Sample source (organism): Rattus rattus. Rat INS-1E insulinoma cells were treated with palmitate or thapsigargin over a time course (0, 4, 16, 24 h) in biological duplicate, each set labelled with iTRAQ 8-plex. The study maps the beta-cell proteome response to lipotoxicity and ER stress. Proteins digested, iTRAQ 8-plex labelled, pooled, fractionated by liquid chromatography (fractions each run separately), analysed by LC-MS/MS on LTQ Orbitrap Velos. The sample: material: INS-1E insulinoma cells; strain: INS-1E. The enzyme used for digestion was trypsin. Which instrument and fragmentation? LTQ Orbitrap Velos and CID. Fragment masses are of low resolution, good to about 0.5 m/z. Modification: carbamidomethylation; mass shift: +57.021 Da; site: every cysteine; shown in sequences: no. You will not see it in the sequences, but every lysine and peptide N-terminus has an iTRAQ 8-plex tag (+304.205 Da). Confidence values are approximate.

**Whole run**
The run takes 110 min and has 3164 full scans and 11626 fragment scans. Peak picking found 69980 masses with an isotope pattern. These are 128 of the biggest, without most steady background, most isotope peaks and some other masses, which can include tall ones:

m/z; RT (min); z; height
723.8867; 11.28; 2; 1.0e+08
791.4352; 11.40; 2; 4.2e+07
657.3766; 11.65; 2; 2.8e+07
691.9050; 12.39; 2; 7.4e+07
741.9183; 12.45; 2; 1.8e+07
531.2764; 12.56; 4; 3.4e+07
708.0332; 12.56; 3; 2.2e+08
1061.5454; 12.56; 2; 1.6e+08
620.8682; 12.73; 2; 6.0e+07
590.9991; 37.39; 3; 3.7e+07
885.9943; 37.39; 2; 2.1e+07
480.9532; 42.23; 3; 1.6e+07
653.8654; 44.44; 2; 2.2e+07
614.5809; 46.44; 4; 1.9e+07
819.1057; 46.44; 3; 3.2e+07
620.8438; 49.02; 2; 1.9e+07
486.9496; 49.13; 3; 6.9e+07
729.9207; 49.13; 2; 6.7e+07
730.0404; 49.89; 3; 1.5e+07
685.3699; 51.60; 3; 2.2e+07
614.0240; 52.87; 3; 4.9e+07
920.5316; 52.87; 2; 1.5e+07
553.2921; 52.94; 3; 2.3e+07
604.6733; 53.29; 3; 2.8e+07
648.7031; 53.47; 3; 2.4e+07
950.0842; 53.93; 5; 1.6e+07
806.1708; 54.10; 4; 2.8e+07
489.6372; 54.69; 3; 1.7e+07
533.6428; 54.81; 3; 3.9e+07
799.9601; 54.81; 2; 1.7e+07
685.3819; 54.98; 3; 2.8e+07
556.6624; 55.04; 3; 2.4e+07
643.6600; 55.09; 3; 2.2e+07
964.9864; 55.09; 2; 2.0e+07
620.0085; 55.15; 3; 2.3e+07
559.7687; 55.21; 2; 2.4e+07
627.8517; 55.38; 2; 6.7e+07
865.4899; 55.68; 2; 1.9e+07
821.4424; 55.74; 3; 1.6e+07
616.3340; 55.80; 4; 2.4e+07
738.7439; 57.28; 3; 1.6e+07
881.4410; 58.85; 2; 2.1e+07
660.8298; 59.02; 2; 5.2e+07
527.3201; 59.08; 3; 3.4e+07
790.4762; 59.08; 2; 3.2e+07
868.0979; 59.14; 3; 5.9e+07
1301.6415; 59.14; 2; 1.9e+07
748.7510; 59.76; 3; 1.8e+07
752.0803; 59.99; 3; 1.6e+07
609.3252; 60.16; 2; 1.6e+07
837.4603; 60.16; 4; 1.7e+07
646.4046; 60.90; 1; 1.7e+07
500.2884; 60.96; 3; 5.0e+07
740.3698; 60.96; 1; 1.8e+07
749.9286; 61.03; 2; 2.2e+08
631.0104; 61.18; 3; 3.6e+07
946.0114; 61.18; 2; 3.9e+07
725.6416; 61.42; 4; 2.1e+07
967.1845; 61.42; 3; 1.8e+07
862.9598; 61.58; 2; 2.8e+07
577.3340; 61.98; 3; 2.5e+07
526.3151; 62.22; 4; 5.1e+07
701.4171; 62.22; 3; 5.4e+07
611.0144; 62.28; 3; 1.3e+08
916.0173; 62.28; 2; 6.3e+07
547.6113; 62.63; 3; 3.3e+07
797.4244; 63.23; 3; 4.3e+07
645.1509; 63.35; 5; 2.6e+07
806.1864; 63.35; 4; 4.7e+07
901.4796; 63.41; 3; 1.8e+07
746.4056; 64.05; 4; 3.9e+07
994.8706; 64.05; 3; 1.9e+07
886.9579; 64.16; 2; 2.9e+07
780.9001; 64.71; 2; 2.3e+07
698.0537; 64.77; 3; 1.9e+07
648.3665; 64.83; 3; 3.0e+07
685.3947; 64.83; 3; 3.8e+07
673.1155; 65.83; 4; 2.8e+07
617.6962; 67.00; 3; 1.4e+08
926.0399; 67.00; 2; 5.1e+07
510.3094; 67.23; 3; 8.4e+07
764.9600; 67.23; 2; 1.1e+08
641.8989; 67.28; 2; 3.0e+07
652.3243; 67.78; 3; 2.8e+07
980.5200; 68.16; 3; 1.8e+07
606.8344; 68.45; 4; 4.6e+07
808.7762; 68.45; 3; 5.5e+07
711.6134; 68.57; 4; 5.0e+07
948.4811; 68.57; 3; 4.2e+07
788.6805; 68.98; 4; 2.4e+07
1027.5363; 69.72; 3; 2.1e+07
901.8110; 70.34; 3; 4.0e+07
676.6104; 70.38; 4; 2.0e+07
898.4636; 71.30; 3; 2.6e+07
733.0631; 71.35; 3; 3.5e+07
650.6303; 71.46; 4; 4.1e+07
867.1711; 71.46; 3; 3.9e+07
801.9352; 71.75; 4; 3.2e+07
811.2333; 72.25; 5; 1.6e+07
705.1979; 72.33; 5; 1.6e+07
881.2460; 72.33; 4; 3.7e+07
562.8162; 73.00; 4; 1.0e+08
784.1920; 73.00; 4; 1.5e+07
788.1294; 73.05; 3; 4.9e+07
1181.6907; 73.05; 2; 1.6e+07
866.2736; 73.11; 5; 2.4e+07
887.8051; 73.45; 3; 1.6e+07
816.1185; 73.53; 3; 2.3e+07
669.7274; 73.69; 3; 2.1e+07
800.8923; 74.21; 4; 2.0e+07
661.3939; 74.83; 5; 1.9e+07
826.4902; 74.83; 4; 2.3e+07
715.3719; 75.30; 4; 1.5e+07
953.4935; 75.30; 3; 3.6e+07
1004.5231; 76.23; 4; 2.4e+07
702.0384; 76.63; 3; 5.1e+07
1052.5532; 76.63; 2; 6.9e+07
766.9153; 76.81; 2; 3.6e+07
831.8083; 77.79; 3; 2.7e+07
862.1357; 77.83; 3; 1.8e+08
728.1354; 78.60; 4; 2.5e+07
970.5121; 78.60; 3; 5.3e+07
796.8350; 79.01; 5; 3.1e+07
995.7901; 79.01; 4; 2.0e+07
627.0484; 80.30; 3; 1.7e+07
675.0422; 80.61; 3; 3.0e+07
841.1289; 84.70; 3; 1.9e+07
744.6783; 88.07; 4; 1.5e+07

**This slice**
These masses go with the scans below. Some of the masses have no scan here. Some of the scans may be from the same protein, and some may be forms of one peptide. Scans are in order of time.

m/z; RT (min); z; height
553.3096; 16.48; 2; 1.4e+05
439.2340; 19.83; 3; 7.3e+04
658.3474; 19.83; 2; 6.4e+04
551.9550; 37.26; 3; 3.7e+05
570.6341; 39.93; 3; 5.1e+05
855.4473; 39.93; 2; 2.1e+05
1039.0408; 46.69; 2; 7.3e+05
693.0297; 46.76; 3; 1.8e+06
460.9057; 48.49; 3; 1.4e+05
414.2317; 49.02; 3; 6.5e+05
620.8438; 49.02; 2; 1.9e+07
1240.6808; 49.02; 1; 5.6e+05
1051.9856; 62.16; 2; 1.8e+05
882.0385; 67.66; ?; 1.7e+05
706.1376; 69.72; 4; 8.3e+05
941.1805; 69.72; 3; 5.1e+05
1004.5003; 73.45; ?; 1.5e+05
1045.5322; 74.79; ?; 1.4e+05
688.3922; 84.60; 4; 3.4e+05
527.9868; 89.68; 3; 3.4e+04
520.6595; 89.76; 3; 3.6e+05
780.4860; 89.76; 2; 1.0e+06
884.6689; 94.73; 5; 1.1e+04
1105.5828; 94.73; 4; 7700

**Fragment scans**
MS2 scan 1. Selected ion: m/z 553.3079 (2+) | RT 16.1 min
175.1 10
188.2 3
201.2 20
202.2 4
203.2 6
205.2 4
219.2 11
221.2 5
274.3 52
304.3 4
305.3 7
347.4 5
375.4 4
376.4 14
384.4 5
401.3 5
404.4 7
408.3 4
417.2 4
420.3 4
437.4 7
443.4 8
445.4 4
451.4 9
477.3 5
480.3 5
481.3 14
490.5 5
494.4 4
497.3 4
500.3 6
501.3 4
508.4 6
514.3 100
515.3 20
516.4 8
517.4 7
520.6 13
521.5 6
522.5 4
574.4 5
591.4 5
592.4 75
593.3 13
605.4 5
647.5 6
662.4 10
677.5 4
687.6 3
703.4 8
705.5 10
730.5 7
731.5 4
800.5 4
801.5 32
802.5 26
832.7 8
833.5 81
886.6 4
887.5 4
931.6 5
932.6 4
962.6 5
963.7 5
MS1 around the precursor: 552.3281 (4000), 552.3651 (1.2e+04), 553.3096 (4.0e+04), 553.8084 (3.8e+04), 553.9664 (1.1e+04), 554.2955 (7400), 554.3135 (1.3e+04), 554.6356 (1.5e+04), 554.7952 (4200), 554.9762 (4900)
Top hit: ATDLPER
Posterior probability: 0.98
Peak assignments:
m/z 175.1: y(1)
m/z 304.3: y(2)
m/z 376.4: b(1)
m/z 401.3: y(3)
m/z 477.3: b(2)
m/z 497.3: y(4)-NH3
m/z 514.3: y(4)
m/z 515.3: y(4) isotope
m/z 574.4: b(3)-H2O
m/z 592.4: b(3)
m/z 593.3: b(3) isotope
m/z 677.5: a(4)
m/z 705.5: b(4)
m/z 730.5: y(6)
m/z 802.5: b(5)
m/z 931.6: b(6)
m/z 932.6: b(6) isotope

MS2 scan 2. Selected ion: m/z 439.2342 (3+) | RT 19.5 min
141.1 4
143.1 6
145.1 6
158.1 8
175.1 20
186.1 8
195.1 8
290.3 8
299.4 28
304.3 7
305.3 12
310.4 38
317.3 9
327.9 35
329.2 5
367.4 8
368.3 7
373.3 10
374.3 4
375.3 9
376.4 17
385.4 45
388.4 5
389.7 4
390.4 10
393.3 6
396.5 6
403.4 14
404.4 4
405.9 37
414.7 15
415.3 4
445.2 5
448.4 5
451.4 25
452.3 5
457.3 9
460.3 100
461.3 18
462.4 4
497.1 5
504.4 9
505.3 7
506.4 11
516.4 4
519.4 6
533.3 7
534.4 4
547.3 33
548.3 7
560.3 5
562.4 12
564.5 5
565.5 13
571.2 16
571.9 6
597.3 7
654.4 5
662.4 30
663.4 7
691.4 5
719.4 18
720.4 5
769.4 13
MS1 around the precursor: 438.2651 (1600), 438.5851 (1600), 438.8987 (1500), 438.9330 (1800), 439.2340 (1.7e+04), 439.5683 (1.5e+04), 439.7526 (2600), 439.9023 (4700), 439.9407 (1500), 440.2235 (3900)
Top hit: LEN(+0.98)GHGLDR
Posterior probability: 0.99
Peak assignments:
m/z 158.1: y(1)-NH3
m/z 175.1: y(1)
m/z 290.3: y(2)
m/z 299.4: y(5)++
m/z 327.9: y(6)++
m/z 376.4: y(7)-H2O++
m/z 385.4: y(7)++
m/z 403.4: y(3)
m/z 404.4: y(3) isotope
m/z 457.3: b(6)++
m/z 460.3: y(4)
m/z 461.3: y(4) isotope
m/z 519.4: a(2)
m/z 547.3: b(2)
m/z 548.3: b(2) isotope
m/z 562.4: b(8)-H2O++
m/z 571.2: b(8)++
m/z 597.3: y(5)
m/z 654.4: y(6)
m/z 662.4: b(3)
m/z 663.4: b(3) isotope
m/z 719.4: b(4)
m/z 720.4: b(4) isotope
m/z 769.4: y(7)

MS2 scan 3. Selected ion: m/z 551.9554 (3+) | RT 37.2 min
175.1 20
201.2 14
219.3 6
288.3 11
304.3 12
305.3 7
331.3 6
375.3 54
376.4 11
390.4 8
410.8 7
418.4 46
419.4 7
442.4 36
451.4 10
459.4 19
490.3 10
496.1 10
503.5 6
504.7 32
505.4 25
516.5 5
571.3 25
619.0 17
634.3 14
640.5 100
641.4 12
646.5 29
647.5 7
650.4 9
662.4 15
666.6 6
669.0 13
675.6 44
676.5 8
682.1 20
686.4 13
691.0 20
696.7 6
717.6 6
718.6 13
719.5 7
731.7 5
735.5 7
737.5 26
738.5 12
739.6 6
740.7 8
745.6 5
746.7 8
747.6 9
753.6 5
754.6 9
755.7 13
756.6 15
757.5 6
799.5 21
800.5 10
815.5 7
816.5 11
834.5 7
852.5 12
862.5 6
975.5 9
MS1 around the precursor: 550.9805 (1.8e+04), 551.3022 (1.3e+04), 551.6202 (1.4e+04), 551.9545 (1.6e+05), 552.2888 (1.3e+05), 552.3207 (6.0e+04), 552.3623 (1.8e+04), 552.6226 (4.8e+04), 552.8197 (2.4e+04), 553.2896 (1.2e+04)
Top hit: LLDRDSCDTVR
Posterior probability: 0.99
Peak assignments:
m/z 175.1: y(1)
m/z 375.3: y(3)
m/z 376.4: y(3) isotope
m/z 390.4: a(1)
m/z 418.4: b(1)
m/z 419.4: b(1) isotope
m/z 459.4: b(5)++
m/z 490.3: y(4)
m/z 503.5: a(2)
m/z 504.7: y(8)++
m/z 619.0: y(10)++
m/z 640.5: b(8)++
m/z 646.5: b(3)
m/z 647.5: b(3) isotope
m/z 650.4: y(5)
m/z 682.1: b(9)-H2O++
m/z 691.0: b(9)++
m/z 737.5: y(6)
m/z 738.5: y(6) isotope
m/z 740.7: b(10)++
m/z 834.5: y(7)-H2O
m/z 852.5: y(7)

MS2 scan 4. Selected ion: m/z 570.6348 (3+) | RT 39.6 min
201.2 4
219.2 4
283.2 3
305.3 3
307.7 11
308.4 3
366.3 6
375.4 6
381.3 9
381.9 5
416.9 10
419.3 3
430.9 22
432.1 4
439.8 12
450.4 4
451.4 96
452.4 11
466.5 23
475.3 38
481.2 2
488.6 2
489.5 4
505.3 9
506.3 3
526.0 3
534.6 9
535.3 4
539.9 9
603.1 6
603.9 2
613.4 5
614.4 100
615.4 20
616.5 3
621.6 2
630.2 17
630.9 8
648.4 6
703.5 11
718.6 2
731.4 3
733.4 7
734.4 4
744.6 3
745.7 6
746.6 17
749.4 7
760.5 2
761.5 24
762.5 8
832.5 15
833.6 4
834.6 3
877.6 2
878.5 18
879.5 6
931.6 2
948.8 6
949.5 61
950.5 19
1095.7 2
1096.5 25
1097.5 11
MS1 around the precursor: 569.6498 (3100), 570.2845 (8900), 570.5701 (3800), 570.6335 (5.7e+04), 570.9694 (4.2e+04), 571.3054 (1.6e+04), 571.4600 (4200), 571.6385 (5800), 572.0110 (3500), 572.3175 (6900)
Top hit: NDNTEAFYK
Posterior probability: 0.99
Peak assignments:
m/z 307.7: y(2)++
m/z 375.4: b(4)++
m/z 381.3: y(3)++
m/z 416.9: y(4)++
m/z 419.3: b(1)
m/z 430.9: b(5)-H2O++
m/z 439.8: b(5)++
m/z 451.4: y(1)
m/z 452.4: y(1) isotope
m/z 466.5: b(6)-H2O++
m/z 475.3: b(6)++
m/z 539.9: b(7)-H2O++
m/z 614.4: y(2)
m/z 615.4: y(2) isotope
m/z 630.2: b(8)++ or b(3)-H2O
m/z 648.4: b(3)
m/z 731.4: b(4)-H2O
m/z 749.4: b(4)
m/z 761.5: y(3)
m/z 762.5: y(3) isotope
m/z 832.5: y(4)
m/z 833.6: y(4) isotope
m/z 878.5: b(5)
m/z 879.5: b(5) isotope
m/z 949.5: b(6)
m/z 950.5: b(6) isotope
m/z 1096.5: b(7)
m/z 1097.5: b(7) isotope

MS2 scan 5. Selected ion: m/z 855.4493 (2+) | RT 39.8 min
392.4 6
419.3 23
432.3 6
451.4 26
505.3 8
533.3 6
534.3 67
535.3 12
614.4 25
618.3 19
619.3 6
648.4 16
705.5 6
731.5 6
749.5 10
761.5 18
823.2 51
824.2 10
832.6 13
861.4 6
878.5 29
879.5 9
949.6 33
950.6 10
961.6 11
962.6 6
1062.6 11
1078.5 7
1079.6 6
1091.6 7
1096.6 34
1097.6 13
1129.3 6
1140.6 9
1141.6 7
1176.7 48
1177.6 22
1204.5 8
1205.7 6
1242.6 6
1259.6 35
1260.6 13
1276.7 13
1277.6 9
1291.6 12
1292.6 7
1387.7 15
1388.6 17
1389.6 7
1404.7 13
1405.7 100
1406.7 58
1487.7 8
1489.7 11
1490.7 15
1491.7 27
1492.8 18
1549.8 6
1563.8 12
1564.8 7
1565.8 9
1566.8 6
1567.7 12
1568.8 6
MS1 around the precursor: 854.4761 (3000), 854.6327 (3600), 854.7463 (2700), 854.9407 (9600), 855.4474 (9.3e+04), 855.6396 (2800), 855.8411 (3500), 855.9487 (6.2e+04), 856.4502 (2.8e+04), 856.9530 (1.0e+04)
Same neutral mass as scan 4, in a different charge state and at about the same time. Shared peaks include scan 4's b(4), b(5), b(6), b(7), y(1), y(2), y(3) and y(4).
Top hit: NDNTEAFYK
Posterior probability: 0.99
Peak assignments:
m/z 419.3: b(1)
m/z 451.4: y(1)
m/z 534.3: b(2)
m/z 535.3: b(2) isotope
m/z 614.4: y(2)
m/z 648.4: b(3)
m/z 731.5: b(4)-H2O
m/z 749.5: b(4)
m/z 761.5: y(3)
m/z 832.6: y(4)
m/z 861.4: b(5)-NH3
m/z 878.5: b(5)
m/z 879.5: b(5) isotope
m/z 949.6: b(6)
m/z 950.6: b(6) isotope
m/z 961.6: y(5)
m/z 962.6: y(5) isotope
m/z 1062.6: y(6)
m/z 1078.5: b(7)-H2O
m/z 1096.6: b(7)
m/z 1097.6: b(7) isotope
m/z 1176.7: y(7)
m/z 1177.6: y(7) isotope
m/z 1242.6: b(8)-NH3
m/z 1259.6: b(8)
m/z 1260.6: b(8) isotope
m/z 1291.6: y(8)
m/z 1292.6: y(8) isotope

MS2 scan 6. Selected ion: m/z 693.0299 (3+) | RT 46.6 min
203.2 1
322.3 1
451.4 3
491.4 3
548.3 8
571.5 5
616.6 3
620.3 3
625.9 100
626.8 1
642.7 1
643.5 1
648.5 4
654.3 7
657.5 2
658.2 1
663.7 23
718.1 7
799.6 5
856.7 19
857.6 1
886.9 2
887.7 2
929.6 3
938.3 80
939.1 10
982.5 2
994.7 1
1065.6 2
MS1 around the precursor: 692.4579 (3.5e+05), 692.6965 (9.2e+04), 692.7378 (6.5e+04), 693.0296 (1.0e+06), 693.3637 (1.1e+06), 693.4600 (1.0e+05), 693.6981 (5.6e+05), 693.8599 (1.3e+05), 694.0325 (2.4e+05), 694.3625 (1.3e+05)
Top hit: DKENPNQYNYIA
Posterior probability: 0.99
Peak assignments:
m/z 491.4: b(3)++
m/z 548.3: b(4)++
m/z 654.3: b(6)++
m/z 718.1: b(7)++
m/z 799.6: b(8)++
m/z 856.7: b(9)++
m/z 938.3: b(10)++
m/z 982.5: y(8)

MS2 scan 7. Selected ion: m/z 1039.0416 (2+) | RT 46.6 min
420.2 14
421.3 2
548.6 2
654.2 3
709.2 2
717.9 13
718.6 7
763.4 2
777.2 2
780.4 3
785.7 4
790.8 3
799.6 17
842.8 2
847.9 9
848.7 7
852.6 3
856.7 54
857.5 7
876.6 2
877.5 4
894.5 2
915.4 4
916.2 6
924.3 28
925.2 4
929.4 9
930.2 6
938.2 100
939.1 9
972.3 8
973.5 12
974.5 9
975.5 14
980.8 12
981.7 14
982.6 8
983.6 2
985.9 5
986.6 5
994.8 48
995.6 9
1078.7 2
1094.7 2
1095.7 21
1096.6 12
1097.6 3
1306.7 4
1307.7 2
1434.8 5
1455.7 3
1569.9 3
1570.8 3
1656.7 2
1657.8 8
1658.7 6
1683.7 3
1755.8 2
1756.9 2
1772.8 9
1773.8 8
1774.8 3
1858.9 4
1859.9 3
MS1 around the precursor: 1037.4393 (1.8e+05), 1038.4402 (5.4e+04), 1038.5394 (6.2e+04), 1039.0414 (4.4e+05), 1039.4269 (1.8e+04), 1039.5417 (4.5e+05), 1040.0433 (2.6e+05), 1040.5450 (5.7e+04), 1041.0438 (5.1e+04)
The same neutral mass as scan 6, in a different charge state and at about the same time. Shared peaks include that scan's b(7)++, b(8)++, b(9)++ and b(10)++.
Top hit: DKENPNQYNYIA
Posterior probability: 0.99
Peak assignments:
m/z 420.2: b(1)
m/z 421.3: b(1) isotope
m/z 717.9: b(7)++
m/z 799.6: b(8)++
m/z 852.6: b(2)
m/z 856.7: b(9)++
m/z 938.2: b(10)++
m/z 981.7: b(3)
m/z 994.8: b(11)++
m/z 1078.7: b(4)-NH3
m/z 1095.7: b(4)
m/z 1306.7: b(6)
m/z 1307.7: b(6) isotope
m/z 1434.8: b(7)
m/z 1569.9: a(8)
m/z 1657.8: y(11)
m/z 1658.7: y(11) isotope

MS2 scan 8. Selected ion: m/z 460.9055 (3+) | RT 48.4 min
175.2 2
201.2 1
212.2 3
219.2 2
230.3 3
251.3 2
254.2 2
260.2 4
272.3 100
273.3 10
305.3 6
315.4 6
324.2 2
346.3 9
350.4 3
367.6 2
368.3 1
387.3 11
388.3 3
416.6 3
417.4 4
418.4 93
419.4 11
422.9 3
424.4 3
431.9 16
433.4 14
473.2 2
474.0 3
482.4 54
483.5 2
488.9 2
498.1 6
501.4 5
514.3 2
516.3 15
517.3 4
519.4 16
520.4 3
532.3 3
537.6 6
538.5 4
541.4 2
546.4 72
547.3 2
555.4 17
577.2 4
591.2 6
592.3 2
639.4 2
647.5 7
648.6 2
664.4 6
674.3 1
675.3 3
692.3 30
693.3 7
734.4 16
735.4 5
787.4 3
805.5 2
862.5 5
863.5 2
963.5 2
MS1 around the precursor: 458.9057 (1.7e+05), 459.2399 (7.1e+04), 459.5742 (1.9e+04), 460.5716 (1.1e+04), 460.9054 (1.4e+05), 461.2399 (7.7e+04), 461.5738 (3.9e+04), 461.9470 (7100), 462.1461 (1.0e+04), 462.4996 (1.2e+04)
Top hit: LTNEDSQNR
Posterior probability: 0.70
Peak assignments:
m/z 175.2: y(1)
m/z 272.3: y(2)-NH3
m/z 417.4: y(3)
m/z 418.4: b(1)
m/z 419.4: b(1) isotope
m/z 431.9: y(7)++
m/z 482.4: y(8)++
m/z 501.4: b(2)-H2O
m/z 519.4: b(2)
m/z 520.4: b(2) isotope
m/z 546.4: b(7)++
m/z 862.5: y(7)
m/z 863.5: y(7) isotope
m/z 963.5: y(8)

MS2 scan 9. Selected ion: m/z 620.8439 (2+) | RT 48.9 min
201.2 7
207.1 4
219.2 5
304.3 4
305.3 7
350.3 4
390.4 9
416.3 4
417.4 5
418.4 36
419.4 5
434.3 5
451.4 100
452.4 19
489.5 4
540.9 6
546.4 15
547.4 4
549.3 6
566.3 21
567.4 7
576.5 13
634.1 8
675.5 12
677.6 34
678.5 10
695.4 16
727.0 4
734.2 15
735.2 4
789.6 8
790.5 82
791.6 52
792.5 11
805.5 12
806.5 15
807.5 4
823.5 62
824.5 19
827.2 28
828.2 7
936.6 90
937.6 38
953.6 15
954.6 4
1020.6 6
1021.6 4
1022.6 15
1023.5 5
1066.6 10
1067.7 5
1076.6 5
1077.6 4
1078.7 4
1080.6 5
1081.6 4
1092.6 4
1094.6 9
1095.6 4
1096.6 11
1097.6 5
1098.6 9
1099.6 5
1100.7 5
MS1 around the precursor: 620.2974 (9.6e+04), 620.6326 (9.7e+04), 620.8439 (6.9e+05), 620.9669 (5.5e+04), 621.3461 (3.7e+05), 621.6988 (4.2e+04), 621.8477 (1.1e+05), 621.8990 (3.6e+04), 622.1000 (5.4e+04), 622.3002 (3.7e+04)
Top hit: IQEDYLR
Posterior probability: 0.99
Peak assignments:
m/z 390.4: a(1)
m/z 418.4: b(1)
m/z 419.4: b(1) isotope
m/z 434.3: y(3)-NH3
m/z 451.4: y(3)
m/z 452.4: y(3) isotope
m/z 546.4: b(2)
m/z 547.4: b(2) isotope
m/z 549.3: y(4)-NH3
m/z 566.3: y(4)
m/z 567.4: y(4) isotope
m/z 675.5: b(3)
m/z 695.4: y(5)
m/z 790.5: b(4)
m/z 791.6: b(4) isotope
m/z 805.5: y(6)-H2O
m/z 806.5: y(6)-NH3
m/z 807.5: y(6)-NH3 isotope
m/z 823.5: y(6)
m/z 824.5: y(6) isotope
m/z 936.6: b(5)-NH3
m/z 937.6: b(5)-NH3 isotope
m/z 953.6: b(5)
m/z 954.6: b(5) isotope
m/z 1066.6: b(6)
m/z 1067.7: b(6) isotope

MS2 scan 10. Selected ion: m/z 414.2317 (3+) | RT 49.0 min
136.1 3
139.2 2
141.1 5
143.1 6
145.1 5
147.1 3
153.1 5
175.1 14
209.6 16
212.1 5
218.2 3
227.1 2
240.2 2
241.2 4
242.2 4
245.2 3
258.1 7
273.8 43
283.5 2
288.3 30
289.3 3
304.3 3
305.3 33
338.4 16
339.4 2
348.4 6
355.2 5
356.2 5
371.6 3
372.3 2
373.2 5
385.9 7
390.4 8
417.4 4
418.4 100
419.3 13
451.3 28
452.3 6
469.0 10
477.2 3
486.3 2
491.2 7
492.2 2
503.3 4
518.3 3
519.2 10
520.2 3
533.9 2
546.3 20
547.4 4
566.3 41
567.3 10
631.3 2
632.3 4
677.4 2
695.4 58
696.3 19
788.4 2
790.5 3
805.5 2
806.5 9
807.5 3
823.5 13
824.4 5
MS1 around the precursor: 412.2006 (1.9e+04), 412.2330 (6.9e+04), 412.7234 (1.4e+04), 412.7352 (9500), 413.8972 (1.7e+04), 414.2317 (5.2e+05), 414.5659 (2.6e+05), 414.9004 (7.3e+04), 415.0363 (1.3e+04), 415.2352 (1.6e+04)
Same neutral mass as scan 9, at another charge and at about the same time. The peaks in common include scan 9's b(1), b(2), b(4), y(3), y(4), y(5) and y(6).
Top hit: IQEDYLR
Posterior probability: 0.99
Peak assignments:
m/z 136.1: Y immonium
m/z 175.1: y(1)
m/z 273.8: b(2)++
m/z 288.3: y(2)
m/z 338.4: b(3)++
m/z 348.4: y(5)++
m/z 390.4: a(1)
m/z 418.4: b(1)
m/z 419.3: b(1) isotope
m/z 451.3: y(3)
m/z 452.3: y(3) isotope
m/z 546.3: b(2)
m/z 547.4: b(2) isotope
m/z 566.3: y(4)
m/z 567.3: y(4) isotope
m/z 677.4: y(5)-H2O
m/z 695.4: y(5)
m/z 696.3: y(5) isotope
m/z 790.5: b(4)
m/z 805.5: y(6)-H2O
m/z 806.5: y(6)-NH3
m/z 807.5: y(6)-NH3 isotope
m/z 823.5: y(6)
m/z 824.4: y(6) isotope

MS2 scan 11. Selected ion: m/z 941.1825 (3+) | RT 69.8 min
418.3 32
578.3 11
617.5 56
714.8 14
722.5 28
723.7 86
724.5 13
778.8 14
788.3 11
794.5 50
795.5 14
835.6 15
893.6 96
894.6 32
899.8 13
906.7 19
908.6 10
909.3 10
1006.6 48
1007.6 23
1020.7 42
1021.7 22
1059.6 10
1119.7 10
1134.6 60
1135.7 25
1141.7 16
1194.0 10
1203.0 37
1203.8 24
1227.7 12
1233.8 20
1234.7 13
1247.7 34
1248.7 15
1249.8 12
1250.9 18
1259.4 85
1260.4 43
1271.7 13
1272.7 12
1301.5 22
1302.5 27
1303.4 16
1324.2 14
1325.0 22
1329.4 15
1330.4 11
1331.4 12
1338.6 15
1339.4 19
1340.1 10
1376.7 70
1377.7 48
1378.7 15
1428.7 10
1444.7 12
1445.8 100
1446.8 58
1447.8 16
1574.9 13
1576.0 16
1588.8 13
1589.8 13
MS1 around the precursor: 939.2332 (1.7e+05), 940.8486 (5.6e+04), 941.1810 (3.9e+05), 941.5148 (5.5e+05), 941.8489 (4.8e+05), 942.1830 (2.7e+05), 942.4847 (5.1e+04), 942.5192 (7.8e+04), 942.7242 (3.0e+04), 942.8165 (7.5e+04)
Top hit: ICSEVLQLEPDNVNALKDR
Posterior probability: 0.99
Peak assignments:
m/z 418.3: b(1)
m/z 578.3: b(2)
m/z 617.5: y(8)++
m/z 722.5: y(3)
m/z 723.7: y(10)++
m/z 788.3: y(11)++
m/z 794.5: b(4)
m/z 795.5: b(4) isotope
m/z 835.6: y(4)
m/z 893.6: b(5)
m/z 894.6: b(5) isotope
m/z 906.7: y(5)
m/z 908.6: y(13)++
m/z 1006.6: b(6)
m/z 1007.6: b(6) isotope
m/z 1020.7: y(6)
m/z 1021.7: y(6) isotope
m/z 1119.7: y(7)
m/z 1134.6: b(7)
m/z 1135.7: b(7) isotope
m/z 1203.0: y(18)++
m/z 1233.8: y(8)
m/z 1234.7: y(8) isotope
m/z 1247.7: b(8)
m/z 1248.7: b(8) isotope
m/z 1324.2: b(18)++
m/z 1376.7: b(9)
m/z 1377.7: b(9) isotope
m/z 1445.8: y(10)
m/z 1446.8: y(10) isotope
m/z 1574.9: y(11)
m/z 1576.0: y(11) isotope
m/z 1588.8: b(11)
m/z 1589.8: b(11) isotope

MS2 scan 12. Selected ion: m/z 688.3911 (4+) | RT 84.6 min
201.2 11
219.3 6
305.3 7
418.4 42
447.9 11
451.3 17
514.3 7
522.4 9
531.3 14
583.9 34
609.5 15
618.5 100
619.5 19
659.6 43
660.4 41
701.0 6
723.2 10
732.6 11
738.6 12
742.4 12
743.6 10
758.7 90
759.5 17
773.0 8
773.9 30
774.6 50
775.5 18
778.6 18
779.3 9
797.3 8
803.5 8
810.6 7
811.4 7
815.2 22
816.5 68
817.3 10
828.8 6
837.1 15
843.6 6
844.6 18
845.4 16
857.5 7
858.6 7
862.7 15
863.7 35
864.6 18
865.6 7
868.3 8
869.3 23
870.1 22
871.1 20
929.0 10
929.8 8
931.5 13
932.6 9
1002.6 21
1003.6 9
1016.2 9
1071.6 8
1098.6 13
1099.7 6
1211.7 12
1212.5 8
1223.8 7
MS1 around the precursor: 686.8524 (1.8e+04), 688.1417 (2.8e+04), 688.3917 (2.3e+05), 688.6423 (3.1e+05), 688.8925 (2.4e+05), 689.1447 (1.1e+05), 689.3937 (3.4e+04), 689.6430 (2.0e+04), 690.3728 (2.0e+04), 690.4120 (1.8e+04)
Top hit: ILQDIDRELDLVERESAK
Posterior probability: 0.99
Peak assignments:
m/z 305.3: y(3)++
m/z 418.4: b(1)
m/z 447.9: y(5)++
m/z 451.3: y(1)
m/z 522.4: y(2)
m/z 531.3: b(2)
m/z 583.9: y(12)+++
m/z 609.5: y(3)
m/z 618.5: y(8)++
m/z 659.6: b(3)
m/z 701.0: b(9)++
m/z 732.6: y(10)++
m/z 738.6: y(4)
m/z 758.7: b(10)++
m/z 774.6: b(4)
m/z 775.5: b(4) isotope
m/z 778.6: y(17)+++
m/z 797.3: y(11)++
m/z 815.2: b(11)++
m/z 929.0: b(13)++
m/z 1002.6: b(6)
m/z 1003.6: b(6) isotope
m/z 1071.6: b(15)++

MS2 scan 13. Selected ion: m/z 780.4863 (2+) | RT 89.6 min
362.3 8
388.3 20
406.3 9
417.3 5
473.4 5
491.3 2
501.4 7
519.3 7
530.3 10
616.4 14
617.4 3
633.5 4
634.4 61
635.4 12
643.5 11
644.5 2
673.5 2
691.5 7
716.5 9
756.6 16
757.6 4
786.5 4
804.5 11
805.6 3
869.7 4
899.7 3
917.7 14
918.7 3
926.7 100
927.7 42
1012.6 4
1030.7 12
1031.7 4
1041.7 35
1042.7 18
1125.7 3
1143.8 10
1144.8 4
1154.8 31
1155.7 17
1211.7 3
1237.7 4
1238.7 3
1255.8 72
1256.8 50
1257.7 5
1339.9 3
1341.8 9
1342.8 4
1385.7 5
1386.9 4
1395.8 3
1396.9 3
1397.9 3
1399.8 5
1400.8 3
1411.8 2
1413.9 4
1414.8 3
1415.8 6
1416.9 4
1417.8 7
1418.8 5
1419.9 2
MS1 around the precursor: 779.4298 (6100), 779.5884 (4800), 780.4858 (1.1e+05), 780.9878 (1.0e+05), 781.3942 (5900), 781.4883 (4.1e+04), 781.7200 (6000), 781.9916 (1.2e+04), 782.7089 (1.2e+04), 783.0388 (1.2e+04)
Top hit: TIDGILLLIER
Posterior probability: 0.99
Peak assignments:
m/z 406.3: b(1)
m/z 417.3: y(3)
m/z 491.3: a(2)
m/z 501.4: b(2)-H2O
m/z 519.3: b(2)
m/z 530.3: y(4)
m/z 616.4: b(3)-H2O
m/z 634.4: b(3)
m/z 635.4: b(3) isotope
m/z 643.5: y(5)
m/z 644.5: y(5) isotope
m/z 673.5: b(4)-H2O
m/z 691.5: b(4)
m/z 756.6: y(6)
m/z 757.6: y(6) isotope
m/z 786.5: b(5)-H2O
m/z 804.5: b(5)
m/z 805.6: b(5) isotope
m/z 869.7: y(7)
m/z 899.7: b(6)-H2O
m/z 917.7: b(6)
m/z 918.7: b(6) isotope
m/z 926.7: y(8)
m/z 927.7: y(8) isotope
m/z 1012.6: b(7)-H2O
m/z 1030.7: b(7)
m/z 1031.7: b(7) isotope
m/z 1041.7: y(9)
m/z 1042.7: y(9) isotope
m/z 1125.7: b(8)-H2O
m/z 1143.8: b(8)
m/z 1144.8: b(8) isotope
m/z 1154.8: y(10)
m/z 1155.7: y(10) isotope

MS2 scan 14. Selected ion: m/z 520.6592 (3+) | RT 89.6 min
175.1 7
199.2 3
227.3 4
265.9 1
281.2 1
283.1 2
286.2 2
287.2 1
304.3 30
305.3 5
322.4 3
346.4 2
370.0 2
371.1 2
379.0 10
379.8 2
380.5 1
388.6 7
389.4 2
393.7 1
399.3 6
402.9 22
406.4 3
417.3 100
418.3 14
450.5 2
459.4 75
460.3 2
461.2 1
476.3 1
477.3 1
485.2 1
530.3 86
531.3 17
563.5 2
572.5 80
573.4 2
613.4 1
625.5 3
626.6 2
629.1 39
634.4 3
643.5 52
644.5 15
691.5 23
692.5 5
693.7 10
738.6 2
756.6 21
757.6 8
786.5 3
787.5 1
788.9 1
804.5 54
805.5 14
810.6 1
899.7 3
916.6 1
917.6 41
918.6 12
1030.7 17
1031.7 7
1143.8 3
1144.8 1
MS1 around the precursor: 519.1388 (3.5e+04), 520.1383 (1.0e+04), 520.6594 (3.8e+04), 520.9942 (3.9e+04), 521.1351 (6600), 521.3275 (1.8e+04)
The same neutral mass as scan 13, in a different charge state and at about the same time. Recurring here: that scan's b(5), b(6), b(7), b(8), y(3), y(4), y(5) and y(6).
Top hit: TIDGILLLIER
Posterior probability: 0.99
Peak assignments:
m/z 175.1: y(1)
m/z 286.2: y(2)-H2O
m/z 304.3: y(2)
m/z 322.4: y(5)++
m/z 379.0: y(6)++
m/z 399.3: y(3)-H2O
m/z 402.9: b(5)++
m/z 406.4: b(1)
m/z 417.3: y(3)
m/z 418.3: y(3) isotope
m/z 459.4: b(6)++
m/z 530.3: y(4)
m/z 531.3: y(4) isotope
m/z 572.5: b(8)++
m/z 625.5: y(5)-H2O
m/z 626.6: y(5)-H2O isotope
m/z 629.1: b(9)++
m/z 634.4: b(3)
m/z 643.5: y(5)
m/z 644.5: y(5) isotope
m/z 691.5: b(4)
m/z 692.5: b(4) isotope
m/z 693.7: b(10)++
m/z 756.6: y(6)
m/z 757.6: y(6) isotope
m/z 786.5: b(5)-H2O
m/z 787.5: b(5)-H2O isotope
m/z 804.5: b(5)
m/z 805.5: b(5) isotope
m/z 899.7: b(6)-H2O
m/z 917.6: b(6)
m/z 918.6: b(6) isotope
m/z 1030.7: b(7)
m/z 1031.7: b(7) isotope
m/z 1143.8: b(8)
m/z 1144.8: b(8) isotope

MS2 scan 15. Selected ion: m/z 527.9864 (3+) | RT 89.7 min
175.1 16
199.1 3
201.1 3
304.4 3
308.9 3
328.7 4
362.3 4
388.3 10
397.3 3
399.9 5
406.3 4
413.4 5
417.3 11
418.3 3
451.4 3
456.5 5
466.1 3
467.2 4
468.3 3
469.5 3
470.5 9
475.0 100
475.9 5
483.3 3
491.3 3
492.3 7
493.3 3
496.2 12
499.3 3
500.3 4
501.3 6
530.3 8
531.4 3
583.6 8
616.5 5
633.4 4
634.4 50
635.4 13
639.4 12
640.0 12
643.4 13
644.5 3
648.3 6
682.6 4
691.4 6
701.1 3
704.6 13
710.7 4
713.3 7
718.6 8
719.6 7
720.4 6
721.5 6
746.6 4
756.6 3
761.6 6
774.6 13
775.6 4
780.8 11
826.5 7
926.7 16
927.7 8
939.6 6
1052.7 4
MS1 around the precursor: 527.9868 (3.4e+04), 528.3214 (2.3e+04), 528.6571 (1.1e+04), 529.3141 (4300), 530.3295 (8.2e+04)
Against scan 13, the neutral mass is about 21.98 Da heavier. Shared peaks include scan 13's b(1), y(3), y(4), y(5), y(6) and y(8). Shifted by that mass: that scan's b(4) to 713.3, b(5) to 826.5, b(6) to 939.6, b(7) to 1052.7.
Top hit: TIDGILLLIER plus a sodium ion in place of a proton (+21.982 Da), site not determined
Posterior probability: 0.90
Peak assignments:
m/z 175.1: y(1)
m/z 406.3: b(1)
m/z 417.3: y(3)
m/z 418.3: y(3) isotope
m/z 470.5: b(6)++
m/z 491.3: a(2)
m/z 530.3: y(4)
m/z 531.4: y(4) isotope
m/z 583.6: b(8)++
m/z 640.0: b(9)++
m/z 643.4: y(5)
m/z 644.5: y(5) isotope
m/z 704.6: b(10)++
m/z 713.3: b(4)
m/z 756.6: y(6)
m/z 826.5: b(5)
m/z 926.7: y(8)
m/z 927.7: y(8) isotope
m/z 939.6: b(6)
m/z 1052.7: b(7)

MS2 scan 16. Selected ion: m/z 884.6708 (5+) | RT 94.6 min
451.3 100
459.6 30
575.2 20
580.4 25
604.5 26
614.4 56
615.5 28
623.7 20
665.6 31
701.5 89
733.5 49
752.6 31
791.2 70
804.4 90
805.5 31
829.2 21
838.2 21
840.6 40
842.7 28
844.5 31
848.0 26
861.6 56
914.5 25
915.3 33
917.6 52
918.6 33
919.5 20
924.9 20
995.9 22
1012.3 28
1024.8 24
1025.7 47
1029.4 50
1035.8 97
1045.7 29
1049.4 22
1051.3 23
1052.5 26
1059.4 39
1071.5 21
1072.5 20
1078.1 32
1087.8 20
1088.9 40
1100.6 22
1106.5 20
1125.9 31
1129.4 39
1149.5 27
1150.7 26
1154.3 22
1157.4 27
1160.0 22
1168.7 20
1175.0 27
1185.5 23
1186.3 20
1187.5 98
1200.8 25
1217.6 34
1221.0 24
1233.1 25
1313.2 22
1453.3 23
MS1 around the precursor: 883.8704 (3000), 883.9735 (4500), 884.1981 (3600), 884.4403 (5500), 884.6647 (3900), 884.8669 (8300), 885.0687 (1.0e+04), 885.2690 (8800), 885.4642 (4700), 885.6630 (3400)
Top hit: EAVEAIQNSTSIKYNLEELYQAVENLCSYK
Posterior probability: 0.99
Peak assignments:
m/z 451.3: y(1)
m/z 604.5: b(3)
m/z 614.4: y(2)
m/z 615.5: y(2) isotope
m/z 701.5: y(3)
m/z 733.5: b(4)
m/z 804.4: b(5)
m/z 805.5: b(5) isotope
m/z 861.6: y(4)
m/z 917.6: b(6)
m/z 918.6: b(6) isotope
m/z 1025.7: y(14)++
m/z 1045.7: b(7)
m/z 1071.5: y(6)-NH3
m/z 1087.8: y(22)+++
m/z 1088.9: y(6)
m/z 1125.9: y(23)+++
m/z 1129.4: b(15)++
m/z 1168.7: y(24)+++
m/z 1217.6: y(7)
m/z 1221.0: y(17)++

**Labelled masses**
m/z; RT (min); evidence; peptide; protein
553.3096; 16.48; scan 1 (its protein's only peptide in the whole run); ATDLPER; Supt6h (rests on one peptide)
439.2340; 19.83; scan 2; LEN(+0.98)GHGLDR; Pclo
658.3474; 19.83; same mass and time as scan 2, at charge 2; LEN(+0.98)GHGLDR; Pclo
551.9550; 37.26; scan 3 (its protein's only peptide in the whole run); LLDRDSCDTVR; Hspbp1 (rests on one peptide)
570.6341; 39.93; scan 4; NDNTEAFYK; Dnajc3
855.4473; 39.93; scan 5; NDNTEAFYK; Dnajc3
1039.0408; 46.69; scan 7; DKENPNQYNYIA; Cul4b
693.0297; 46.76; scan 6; DKENPNQYNYIA; Cul4b
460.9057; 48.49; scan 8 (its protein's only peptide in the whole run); LTNEDSQNR (uncertain); Filip1l, if the peptide is right (rests on one peptide)
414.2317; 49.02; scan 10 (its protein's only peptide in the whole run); IQEDYLR; Trnt1 (or a close relative) (rests on one peptide)
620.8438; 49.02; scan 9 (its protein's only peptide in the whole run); IQEDYLR; Trnt1 (or a close relative) (rests on one peptide)
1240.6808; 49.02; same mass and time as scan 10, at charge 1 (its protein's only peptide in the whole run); IQEDYLR; Trnt1 (or a close relative) (rests on one peptide)
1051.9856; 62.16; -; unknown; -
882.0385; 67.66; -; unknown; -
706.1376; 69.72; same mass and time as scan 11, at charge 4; ICSEVLQLEPDNVNALKDR; Dnajc3
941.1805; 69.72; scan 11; ICSEVLQLEPDNVNALKDR; Dnajc3
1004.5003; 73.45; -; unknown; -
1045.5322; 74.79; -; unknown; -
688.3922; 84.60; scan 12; ILQDIDRELDLVERESAK; Pclo
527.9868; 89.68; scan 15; TIDGILLLIER with a sodium ion in place of a proton (+21.982 Da) (unlocalised); Cul4b
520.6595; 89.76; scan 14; TIDGILLLIER; Cul4b
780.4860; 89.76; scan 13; TIDGILLLIER; Cul4b
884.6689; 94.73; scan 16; EAVEAIQNSTSIKYNLEELYQAVENLCSYK; Cul4b
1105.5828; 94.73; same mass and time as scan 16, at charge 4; EAVEAIQNSTSIKYNLEELYQAVENLCSYK; Cul4b

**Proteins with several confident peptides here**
- Scans 2 and 12: 2 peptides of Protein piccolo (Pclo, Q9JKS6, Rattus norvegicus). These scans cover residues 3708-3725 and 4399-4407 of its 5085 residues.
- Scans 4, 5 and 11: 2 peptides of DnaJ homolog subfamily C member 3 (Dnajc3, Q9R0T3, Rattus norvegicus). These scans cover residues 219-227 and 328-346 of its 504 residues.
- Scans 6, 7, 13, 14, 15 and 16: 3 peptides of Cullin-4B (Cul4b, A6JMK5, Rattus norvegicus). These scans cover residues 280-309, 404-414 and 960-971 of its 971 residues.